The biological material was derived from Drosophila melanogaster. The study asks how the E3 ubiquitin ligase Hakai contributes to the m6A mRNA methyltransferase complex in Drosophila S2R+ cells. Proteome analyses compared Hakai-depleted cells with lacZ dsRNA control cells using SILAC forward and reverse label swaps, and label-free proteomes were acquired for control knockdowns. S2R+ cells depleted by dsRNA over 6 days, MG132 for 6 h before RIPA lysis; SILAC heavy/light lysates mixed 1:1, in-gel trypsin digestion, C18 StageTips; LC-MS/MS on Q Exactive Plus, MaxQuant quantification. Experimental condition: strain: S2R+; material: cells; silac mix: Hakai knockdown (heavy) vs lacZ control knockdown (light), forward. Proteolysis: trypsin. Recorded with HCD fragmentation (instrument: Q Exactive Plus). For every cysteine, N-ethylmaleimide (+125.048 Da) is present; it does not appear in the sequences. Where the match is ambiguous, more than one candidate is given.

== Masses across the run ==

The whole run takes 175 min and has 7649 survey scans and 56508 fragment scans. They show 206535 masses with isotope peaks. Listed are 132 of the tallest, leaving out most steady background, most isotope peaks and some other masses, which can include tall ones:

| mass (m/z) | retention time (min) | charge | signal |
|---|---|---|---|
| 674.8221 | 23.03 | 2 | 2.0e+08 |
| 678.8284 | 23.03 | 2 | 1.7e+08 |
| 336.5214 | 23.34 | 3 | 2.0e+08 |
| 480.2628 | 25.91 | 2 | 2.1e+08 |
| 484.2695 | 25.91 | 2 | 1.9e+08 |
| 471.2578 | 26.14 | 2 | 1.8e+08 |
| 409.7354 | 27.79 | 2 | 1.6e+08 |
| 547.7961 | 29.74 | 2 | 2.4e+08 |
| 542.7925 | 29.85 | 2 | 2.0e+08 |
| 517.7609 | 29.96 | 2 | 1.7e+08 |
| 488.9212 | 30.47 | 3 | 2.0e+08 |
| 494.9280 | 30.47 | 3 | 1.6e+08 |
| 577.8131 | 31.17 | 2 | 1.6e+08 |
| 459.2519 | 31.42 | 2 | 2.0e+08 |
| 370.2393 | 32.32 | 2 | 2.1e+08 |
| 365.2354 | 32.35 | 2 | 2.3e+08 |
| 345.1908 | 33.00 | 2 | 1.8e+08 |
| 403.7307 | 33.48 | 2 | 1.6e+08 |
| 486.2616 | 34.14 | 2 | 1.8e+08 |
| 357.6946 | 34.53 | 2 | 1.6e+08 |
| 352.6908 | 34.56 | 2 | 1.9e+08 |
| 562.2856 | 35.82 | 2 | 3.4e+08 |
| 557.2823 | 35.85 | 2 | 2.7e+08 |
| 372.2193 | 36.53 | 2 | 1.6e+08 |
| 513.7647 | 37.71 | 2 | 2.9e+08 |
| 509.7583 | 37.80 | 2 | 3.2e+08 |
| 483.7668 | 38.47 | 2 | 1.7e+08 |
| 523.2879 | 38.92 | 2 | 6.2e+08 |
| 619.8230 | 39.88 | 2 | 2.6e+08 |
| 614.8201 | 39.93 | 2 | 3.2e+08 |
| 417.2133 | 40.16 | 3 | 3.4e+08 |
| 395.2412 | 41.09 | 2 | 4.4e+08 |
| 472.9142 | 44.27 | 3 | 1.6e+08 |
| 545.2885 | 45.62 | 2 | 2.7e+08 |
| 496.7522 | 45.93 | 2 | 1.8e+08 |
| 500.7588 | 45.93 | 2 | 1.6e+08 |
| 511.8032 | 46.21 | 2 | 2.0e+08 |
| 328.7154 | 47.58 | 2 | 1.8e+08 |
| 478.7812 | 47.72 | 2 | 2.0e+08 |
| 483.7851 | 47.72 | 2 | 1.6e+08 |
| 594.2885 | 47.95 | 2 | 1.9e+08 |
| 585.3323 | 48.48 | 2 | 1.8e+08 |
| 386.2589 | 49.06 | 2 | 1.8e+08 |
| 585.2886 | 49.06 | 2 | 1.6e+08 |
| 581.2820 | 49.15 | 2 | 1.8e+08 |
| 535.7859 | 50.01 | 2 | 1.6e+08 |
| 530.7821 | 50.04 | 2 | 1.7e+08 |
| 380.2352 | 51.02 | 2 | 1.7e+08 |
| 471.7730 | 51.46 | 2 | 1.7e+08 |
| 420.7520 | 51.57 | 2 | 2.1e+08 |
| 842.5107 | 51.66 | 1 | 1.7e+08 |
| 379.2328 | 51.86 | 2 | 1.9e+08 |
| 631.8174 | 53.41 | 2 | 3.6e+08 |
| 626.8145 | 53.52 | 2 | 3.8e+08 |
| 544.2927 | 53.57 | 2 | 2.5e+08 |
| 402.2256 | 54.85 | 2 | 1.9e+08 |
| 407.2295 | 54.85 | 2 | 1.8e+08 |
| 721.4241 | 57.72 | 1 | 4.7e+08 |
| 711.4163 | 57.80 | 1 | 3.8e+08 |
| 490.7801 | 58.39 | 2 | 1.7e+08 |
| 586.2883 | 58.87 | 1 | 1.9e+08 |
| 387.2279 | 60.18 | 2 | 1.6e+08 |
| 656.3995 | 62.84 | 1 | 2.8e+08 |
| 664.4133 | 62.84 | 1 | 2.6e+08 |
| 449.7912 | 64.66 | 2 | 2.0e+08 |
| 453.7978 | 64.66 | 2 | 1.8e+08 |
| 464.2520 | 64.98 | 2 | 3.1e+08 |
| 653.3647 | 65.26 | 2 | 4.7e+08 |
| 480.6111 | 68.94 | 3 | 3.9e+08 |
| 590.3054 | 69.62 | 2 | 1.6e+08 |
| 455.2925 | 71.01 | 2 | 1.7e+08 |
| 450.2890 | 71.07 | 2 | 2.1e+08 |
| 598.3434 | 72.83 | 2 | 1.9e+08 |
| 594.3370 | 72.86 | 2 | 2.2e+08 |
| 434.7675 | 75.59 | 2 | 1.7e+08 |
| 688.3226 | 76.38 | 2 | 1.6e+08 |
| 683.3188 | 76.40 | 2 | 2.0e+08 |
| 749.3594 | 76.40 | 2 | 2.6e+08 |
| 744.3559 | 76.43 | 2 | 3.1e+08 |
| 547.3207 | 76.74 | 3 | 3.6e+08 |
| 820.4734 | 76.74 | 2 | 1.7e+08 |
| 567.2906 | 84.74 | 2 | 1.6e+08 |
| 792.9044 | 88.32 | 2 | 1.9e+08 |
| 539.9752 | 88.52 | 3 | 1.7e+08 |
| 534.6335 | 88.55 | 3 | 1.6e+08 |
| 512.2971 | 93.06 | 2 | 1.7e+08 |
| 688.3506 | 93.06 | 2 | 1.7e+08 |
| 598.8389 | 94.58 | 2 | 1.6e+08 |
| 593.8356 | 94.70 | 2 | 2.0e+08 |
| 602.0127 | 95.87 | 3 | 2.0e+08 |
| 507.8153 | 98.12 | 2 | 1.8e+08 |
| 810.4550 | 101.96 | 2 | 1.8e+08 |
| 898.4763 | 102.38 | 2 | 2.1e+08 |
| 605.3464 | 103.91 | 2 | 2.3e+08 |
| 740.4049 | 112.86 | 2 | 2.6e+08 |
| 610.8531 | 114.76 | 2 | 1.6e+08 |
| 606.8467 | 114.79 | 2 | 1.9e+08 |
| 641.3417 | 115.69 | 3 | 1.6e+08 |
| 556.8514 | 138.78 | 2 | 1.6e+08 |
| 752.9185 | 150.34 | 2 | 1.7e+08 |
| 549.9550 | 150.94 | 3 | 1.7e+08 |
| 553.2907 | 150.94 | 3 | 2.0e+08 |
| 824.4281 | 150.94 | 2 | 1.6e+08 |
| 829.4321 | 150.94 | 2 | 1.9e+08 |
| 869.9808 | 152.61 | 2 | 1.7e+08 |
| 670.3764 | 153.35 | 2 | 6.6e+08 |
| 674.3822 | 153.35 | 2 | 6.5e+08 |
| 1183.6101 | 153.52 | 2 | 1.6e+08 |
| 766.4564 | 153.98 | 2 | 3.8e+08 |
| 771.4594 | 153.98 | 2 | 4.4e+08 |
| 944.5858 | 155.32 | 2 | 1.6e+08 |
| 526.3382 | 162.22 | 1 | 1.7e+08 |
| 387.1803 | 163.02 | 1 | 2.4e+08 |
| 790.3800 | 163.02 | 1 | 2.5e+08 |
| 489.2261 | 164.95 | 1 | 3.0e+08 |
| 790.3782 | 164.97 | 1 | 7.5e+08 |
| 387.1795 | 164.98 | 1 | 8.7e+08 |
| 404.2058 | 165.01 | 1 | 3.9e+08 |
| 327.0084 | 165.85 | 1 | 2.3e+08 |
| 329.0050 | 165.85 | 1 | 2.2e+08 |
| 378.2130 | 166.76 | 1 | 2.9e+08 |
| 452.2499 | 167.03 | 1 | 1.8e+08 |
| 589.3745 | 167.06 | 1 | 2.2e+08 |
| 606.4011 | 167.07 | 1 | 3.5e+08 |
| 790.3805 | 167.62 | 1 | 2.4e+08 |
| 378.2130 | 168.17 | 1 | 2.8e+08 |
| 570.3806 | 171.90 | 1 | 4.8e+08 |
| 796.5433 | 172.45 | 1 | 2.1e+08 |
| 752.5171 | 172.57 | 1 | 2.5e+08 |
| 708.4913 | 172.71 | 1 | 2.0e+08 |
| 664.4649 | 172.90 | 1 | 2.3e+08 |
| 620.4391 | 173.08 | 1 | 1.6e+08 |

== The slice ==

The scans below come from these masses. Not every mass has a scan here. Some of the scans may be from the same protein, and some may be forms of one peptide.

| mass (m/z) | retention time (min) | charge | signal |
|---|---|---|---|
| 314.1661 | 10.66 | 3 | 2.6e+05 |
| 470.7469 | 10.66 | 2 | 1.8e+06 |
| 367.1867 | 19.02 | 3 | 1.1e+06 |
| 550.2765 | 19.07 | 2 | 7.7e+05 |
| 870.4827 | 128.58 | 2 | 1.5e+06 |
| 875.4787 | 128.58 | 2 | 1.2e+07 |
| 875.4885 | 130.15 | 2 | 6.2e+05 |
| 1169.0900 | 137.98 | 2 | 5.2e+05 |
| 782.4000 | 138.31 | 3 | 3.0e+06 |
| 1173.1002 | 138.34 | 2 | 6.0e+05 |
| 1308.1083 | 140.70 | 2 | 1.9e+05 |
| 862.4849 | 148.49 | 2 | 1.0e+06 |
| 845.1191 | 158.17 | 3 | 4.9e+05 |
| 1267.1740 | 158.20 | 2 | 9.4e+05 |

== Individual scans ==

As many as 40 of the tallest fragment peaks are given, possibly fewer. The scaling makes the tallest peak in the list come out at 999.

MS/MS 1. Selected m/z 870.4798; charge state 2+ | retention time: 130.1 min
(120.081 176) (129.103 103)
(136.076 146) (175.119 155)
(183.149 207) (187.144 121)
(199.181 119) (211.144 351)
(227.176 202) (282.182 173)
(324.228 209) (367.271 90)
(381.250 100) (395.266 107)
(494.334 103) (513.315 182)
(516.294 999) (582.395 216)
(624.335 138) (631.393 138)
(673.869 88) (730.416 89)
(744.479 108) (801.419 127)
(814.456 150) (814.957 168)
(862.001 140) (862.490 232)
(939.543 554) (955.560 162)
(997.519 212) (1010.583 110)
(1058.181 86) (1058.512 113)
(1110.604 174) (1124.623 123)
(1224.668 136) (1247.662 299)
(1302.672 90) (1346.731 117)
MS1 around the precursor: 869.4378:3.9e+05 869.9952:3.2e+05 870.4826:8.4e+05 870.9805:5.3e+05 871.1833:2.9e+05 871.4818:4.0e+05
Labelled peaks: [(175.119, "y1"), (516.294, "y4"), (939.543, "y8"), (1010.583, "y9"), (1124.623, "y10"), (227.176, "b2"), (801.419, "b7"), (1224.668, "b11"), (199.181, "a2"), (120.081, "Imm-F")]
Candidate: ILLEM[+15.9949]NAPVNIPPFR
How sure: confident, 99%

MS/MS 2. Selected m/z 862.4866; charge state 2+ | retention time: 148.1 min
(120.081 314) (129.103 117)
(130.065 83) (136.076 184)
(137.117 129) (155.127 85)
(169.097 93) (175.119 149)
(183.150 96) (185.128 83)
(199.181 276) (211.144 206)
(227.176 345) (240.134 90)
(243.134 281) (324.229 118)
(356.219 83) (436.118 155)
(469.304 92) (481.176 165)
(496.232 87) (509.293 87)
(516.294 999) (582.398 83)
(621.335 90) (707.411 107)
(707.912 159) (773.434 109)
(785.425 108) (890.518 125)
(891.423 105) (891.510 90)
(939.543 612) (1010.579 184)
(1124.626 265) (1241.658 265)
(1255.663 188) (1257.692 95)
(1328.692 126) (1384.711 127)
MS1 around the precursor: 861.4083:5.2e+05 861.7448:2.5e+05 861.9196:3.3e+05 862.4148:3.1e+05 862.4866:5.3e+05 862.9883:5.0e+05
Relative to scan 1, this peptide measures about 15.99 Da lighter. The peaks in common include scan 1's b2, y1, y4, y8, y9 and y10. Shifted by that mass: that scan's b7 to 785.425.
Labelled peaks: [(175.119, "y1"), (516.294, "y4"), (939.543, "y8"), (1010.579, "y9"), (1124.626, "y10"), (1255.663, "y11"), (1384.711, "y12"), (227.176, "b2"), (469.304, "b4"), (785.425, "b7"), (199.181, "a2"), (169.097, "int(AP)"), (183.150, "int(IP-CO)"), (211.144, "int(IP)"), (243.134, "int(LE)"), (356.219, "int(LLE)"), (120.081, "Imm-F")]
Candidate: ILLEMNAPVNIPPFR
How sure: confident, 99%

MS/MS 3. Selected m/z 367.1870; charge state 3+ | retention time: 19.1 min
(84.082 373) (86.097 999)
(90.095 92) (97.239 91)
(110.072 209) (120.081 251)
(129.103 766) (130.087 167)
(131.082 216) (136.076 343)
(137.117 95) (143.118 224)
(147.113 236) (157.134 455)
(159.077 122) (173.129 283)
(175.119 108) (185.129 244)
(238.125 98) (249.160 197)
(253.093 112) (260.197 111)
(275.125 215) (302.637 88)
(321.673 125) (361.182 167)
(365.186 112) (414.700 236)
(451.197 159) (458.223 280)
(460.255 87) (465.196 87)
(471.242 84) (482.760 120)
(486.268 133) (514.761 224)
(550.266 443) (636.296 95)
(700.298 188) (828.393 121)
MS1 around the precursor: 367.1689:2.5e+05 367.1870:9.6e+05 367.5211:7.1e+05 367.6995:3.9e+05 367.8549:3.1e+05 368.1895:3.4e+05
Labelled peaks: [(147.113, "y1"), (365.186, "y3"), (700.298, "y6"), (828.393, "y7"), (414.700, "y7(2+)"), (471.242, "y8(2+)"), (514.761, "y9(2+)"), (159.077, "b2"), (129.103, "y1-H2O"), (130.087, "y1-NH3"), (636.296, "y6-CH4SO"), (482.760, "y9-CH4SO(2+)"), (131.082, "a2"), (361.182, "p-H2O(3+)"), (84.082, "Imm-K-NH3"), (86.097, "Imm-L/I"), (136.076, "Imm-Y")]
Candidate: ASIKDGYAM[+15.9949]K
How sure: probable, 95%

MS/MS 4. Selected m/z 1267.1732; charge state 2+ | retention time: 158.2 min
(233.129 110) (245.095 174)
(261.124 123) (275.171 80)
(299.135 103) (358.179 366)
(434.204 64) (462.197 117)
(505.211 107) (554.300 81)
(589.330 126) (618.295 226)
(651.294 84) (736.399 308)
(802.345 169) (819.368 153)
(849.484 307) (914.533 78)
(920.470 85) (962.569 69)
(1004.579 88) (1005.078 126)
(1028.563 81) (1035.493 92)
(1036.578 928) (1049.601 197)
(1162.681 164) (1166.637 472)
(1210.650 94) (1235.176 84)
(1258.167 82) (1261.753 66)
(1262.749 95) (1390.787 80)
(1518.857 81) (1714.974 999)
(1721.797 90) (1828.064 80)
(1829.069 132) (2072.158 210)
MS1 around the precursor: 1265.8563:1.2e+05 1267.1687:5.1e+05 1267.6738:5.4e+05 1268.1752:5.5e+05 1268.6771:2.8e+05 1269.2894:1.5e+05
Labelled peaks: [(275.171, "y2"), (589.330, "y5"), (736.399, "y6"), (849.484, "y7"), (962.569, "y8"), (1049.601, "y9"), (1162.681, "y10"), (1261.753, "y11"), (1390.787, "y12"), (1518.857, "y13"), (1714.974, "y15"), (1828.064, "y16"), (914.533, "y16(2+)"), (2072.158, "y18"), (1036.578, "y18(2+)"), (1166.637, "y20(2+)"), (299.135, "b3"), (462.197, "b4"), (819.368, "b7"), (1004.579, "y18-CH4SO(2+)"), (802.345, "b7-NH3"), (434.204, "a4"), (1235.176, "p-CH4SO(2+)"), (1258.167, "p-H2O(2+)"), (233.129, "int(PY-CO)"), (245.095, "int(PM[+15.9949])"), (261.124, "int(PY)"), (358.179, "int(PYP)"), (505.211, "int(PYPM[+15.9949])"), (554.300, "int(PM[+15.9949]LPV)"), (618.295, "int(PYPM[+15.9949]L)"), (1005.078, "y18-CH4SO(2+) 13C"), (1262.749, "y11 13C"), (1829.069, "y16 13C")]
Candidate: NSPYPM[+15.9949]LPVQEVLSIIFNTVQK
How sure: confident, 99%

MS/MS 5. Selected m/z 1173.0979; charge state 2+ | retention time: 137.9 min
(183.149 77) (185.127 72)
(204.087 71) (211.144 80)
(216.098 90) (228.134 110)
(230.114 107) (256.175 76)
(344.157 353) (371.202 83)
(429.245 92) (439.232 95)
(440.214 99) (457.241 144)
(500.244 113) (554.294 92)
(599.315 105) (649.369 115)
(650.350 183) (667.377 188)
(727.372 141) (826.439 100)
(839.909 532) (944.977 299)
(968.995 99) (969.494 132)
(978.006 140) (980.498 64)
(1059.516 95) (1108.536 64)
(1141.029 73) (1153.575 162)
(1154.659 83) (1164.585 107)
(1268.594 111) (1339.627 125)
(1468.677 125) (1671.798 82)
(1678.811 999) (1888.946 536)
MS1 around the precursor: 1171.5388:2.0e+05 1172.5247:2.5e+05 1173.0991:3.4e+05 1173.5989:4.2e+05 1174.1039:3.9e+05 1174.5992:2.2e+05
Labelled peaks: [(256.175, "y2"), (371.202, "y3"), (500.244, "y4"), (599.315, "y5"), (727.372, "y6"), (826.439, "y7"), (1153.575, "y9"), (1268.594, "y10"), (1339.627, "y11"), (1468.677, "y12"), (1678.811, "y14"), (839.909, "y14(2+)"), (1888.946, "y16"), (944.977, "y16(2+)"), (980.498, "y17(2+)"), (228.134, "b2"), (457.241, "b5"), (554.294, "b6"), (667.377, "b7"), (439.232, "b5-H2O"), (440.214, "b5-NH3"), (649.369, "b7-H2O"), (650.350, "b7-NH3"), (429.245, "a5"), (1164.585, "p-NH3(2+)"), (183.149, "int(PL-CO)"), (211.144, "int(PL)"), (216.098, "int(NT)"), (230.114, "int(TGA)"), (344.157, "int(NTGA)")]
Candidate: INTGAPLPLEADCVVQVEDTK[+8.0142]
How sure: confident, 99%

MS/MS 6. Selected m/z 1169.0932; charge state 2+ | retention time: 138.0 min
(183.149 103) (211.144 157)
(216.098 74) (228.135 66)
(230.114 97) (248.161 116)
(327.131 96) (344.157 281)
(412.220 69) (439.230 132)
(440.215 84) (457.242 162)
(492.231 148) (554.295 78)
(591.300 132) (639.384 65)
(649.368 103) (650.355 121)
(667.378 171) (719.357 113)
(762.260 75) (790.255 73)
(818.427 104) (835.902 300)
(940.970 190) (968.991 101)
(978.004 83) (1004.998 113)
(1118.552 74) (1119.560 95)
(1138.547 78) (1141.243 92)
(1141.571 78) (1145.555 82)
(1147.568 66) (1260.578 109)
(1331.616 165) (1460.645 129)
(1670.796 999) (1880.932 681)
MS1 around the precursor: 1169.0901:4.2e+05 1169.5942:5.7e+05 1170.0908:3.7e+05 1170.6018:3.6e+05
Against scan 5, this peptide measures about 8.01 Da lighter. The peaks in common include scan 5's b2, b5, b6 and b7. Moved by the same mass: scan 5's y2 to 248.161, y4 to 492.231, y5 to 591.300, y6 to 719.357, y7 to 818.427.
Labelled peaks: [(248.161, "y2"), (492.231, "y4"), (591.300, "y5"), (719.357, "y6"), (818.427, "y7"), (1145.555, "y9"), (1260.578, "y10"), (1331.616, "y11"), (1670.796, "y14"), (835.902, "y14(2+)"), (1880.932, "y16"), (940.970, "y16(2+)"), (1004.998, "y18(2+)"), (228.135, "b2"), (457.242, "b5"), (554.295, "b6"), (667.378, "b7"), (439.230, "b5-H2O"), (440.215, "b5-NH3"), (649.368, "b7-H2O"), (650.355, "b7-NH3"), (639.384, "a7"), (183.149, "int(PL-CO)"), (211.144, "int(PL)"), (216.098, "int(NT)"), (230.114, "int(TGA)"), (344.157, "int(NTGA)")]
Candidate: INTGAPLPLEADCVVQVEDTK
How sure: confident, 99%

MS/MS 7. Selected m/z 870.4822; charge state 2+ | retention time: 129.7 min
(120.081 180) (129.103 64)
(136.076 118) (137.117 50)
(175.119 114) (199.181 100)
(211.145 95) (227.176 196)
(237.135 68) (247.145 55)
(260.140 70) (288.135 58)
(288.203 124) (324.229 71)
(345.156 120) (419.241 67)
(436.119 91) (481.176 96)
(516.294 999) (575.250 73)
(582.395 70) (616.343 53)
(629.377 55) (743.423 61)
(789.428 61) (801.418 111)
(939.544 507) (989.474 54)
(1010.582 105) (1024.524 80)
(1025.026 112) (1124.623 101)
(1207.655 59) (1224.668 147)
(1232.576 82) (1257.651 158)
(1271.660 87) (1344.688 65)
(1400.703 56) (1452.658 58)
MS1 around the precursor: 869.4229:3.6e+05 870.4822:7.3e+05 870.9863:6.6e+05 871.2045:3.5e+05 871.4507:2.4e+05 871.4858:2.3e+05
Same precursor as scan 1 and at about the same time. Recurring here: that scan's b2, b7, b11, y1, y4, y8, y9 and y10.
Labelled peaks: [(175.119, "y1"), (419.241, "y3"), (516.294, "y4"), (629.377, "y5"), (743.423, "y6"), (939.544, "y8"), (1010.582, "y9"), (1124.623, "y10"), (1271.660, "y11"), (1400.703, "y12"), (227.176, "b2"), (616.343, "b5"), (801.418, "b7"), (1224.668, "b11"), (1207.655, "y11-CH4SO"), (199.181, "a2"), (211.145, "int(IP)"), (120.081, "Imm-F")]
Candidate: ILLEM[+15.9949]NAPVNIPPFR
How sure: confident, 99%

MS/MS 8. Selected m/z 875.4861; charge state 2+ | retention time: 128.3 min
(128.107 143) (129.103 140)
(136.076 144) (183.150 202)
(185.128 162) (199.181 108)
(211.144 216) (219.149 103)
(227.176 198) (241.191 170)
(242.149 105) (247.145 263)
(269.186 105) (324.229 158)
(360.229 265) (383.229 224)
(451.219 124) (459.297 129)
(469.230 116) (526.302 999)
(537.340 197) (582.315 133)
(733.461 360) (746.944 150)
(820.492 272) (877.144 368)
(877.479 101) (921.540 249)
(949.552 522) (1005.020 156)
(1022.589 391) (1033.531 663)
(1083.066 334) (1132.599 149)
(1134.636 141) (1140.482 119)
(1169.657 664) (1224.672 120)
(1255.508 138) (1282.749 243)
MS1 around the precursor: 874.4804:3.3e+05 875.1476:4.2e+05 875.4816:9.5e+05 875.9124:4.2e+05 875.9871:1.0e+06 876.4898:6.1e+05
Against scan 7, this peptide measures about 10.01 Da heavier. The peaks in common include that scan's b2 and b11. Moved by the same mass: that scan's y1 to 185.128, y4 to 526.302, y8 to 949.552, y10 to 1134.636.
Labelled peaks: [(185.128, "y1"), (526.302, "y4"), (949.552, "y8"), (1134.636, "y10"), (227.176, "b2"), (1224.672, "b11"), (199.181, "a2")]
Candidate: ILLEM[+15.9949]NAPVNIPPFR[+10.0083]
How sure: likely, 70%
Other possibilities: none of these (unlikely, 30%)

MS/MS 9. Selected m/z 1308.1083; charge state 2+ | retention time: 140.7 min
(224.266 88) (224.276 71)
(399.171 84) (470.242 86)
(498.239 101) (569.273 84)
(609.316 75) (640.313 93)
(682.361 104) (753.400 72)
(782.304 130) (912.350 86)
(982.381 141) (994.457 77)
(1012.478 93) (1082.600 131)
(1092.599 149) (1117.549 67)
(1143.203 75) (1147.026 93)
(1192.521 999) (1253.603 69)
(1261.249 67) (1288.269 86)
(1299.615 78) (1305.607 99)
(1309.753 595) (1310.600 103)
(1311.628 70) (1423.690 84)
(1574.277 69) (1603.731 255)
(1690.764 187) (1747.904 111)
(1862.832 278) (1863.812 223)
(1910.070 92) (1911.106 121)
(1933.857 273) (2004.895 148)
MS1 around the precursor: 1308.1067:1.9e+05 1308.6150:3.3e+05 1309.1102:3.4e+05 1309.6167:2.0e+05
Labelled peaks: [(782.304, "y5"), (982.381, "y7"), (1192.521, "y9"), (1305.607, "y10"), (1603.731, "y13"), (1690.764, "y14"), (1933.857, "y17"), (2004.895, "y18"), (498.239, "b4"), (682.361, "b6"), (753.400, "b7"), (1012.478, "b10"), (1310.600, "b13"), (1423.690, "b14"), (470.242, "a4"), (399.171, "int(LGC)")]
Candidate: VLGCIAAGDSPNSLPLAEDECYK
How sure: probable, 90%

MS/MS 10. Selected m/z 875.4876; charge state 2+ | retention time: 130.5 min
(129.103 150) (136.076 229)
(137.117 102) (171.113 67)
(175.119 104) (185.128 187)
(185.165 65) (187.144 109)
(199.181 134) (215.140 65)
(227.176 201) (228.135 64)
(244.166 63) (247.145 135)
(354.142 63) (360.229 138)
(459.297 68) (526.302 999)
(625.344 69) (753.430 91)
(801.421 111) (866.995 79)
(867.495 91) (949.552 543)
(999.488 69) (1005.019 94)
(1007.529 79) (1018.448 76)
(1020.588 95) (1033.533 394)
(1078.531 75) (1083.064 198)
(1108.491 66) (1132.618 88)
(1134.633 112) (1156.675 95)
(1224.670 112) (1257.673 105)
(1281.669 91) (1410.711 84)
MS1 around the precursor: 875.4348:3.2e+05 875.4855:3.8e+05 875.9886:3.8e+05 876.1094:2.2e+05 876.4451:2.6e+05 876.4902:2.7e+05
Compared with scan 7, the neutral mass is about 10.01 Da heavier. Recurring here: scan 7's b2, b7 and b11. Shifted by that mass: that scan's y1 to 185.128, y4 to 526.302, y6 to 753.430, y8 to 949.552, y9 to 1020.588.
Labelled peaks: [(185.128, "y1"), (526.302, "y4"), (753.430, "y6"), (949.552, "y8"), (1020.588, "y9"), (1134.633, "y10"), (1281.669, "y11"), (1410.711, "y12"), (227.176, "b2"), (801.421, "b7"), (1224.670, "b11"), (199.181, "a2"), (228.135, "int(NI)")]
Candidate: ILLEM[+15.9949]NAPVNIPPFR[+10.0083]
How sure: confident, 99%

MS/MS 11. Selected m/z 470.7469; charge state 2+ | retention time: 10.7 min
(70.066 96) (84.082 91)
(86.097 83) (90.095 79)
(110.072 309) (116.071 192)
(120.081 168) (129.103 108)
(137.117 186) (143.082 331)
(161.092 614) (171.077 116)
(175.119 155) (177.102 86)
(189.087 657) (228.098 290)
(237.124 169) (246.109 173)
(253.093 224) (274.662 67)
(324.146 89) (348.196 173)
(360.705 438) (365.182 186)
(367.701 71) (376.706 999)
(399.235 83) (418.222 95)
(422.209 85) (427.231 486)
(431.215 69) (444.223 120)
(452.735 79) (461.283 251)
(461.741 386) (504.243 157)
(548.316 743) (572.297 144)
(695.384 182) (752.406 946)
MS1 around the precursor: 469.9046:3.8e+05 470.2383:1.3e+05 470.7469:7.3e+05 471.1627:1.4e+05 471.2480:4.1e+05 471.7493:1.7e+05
Labelled peaks: [(175.119, "y1"), (461.283, "y4"), (548.316, "y5"), (274.662, "y5(2+)"), (695.384, "y6"), (348.196, "y6(2+)"), (752.406, "y7"), (376.706, "y7(2+)"), (427.231, "y8(2+)"), (189.087, "b2"), (246.109, "b3"), (367.701, "y7-H2O(2+)"), (418.222, "y8-H2O(2+)"), (171.077, "b2-H2O"), (228.098, "b3-H2O"), (161.092, "a2"), (461.741, "p-H2O(2+)"), (84.082, "Imm-K-NH3"), (120.081, "Imm-F")]
Candidate: STGFSGTKR
How sure: confident, 99%

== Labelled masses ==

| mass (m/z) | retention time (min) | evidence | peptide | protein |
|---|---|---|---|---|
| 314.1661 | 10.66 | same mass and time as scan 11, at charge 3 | STGFSGTKR | cin |
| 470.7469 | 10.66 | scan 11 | STGFSGTKR | cin |
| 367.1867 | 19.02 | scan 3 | ASIKDGYAM[+15.9949]K | cin |
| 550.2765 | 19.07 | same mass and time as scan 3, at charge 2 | ASIKDGYAM[+15.9949]K | cin |
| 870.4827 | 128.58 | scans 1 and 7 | ILLEM[+15.9949]NAPVNIPPFR | cin |
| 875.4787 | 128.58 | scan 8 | ILLEM[+15.9949]NAPVNIPPFR[+10.0083] (uncertain) | cin, if the peptide is right |
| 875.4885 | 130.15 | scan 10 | ILLEM[+15.9949]NAPVNIPPFR[+10.0083] | cin |
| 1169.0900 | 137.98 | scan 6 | INTGAPLPLEADCVVQVEDTK | cin |
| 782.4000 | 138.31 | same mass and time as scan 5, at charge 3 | INTGAPLPLEADCVVQVEDTK[+8.0142] | cin |
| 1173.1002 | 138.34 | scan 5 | INTGAPLPLEADCVVQVEDTK[+8.0142] | cin |
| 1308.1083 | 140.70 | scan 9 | VLGCIAAGDSPNSLPLAEDECYK | cin |
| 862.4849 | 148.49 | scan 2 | ILLEMNAPVNIPPFR | cin |
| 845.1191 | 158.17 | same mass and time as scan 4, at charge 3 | NSPYPM[+15.9949]LPVQEVLSIIFNTVQK | cin |
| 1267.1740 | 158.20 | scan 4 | NSPYPM[+15.9949]LPVQEVLSIIFNTVQK | cin |

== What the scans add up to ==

- Scans 1, 2, 3, 4, 5, 6, 7, 9, 10 and 11: 6 peptides of Molybdenum cofactor synthesis protein cinnamon (cin, P39205). These scans cover residues 193-214 and 221-298 of its 601 residues. Scan 8 may belong here too.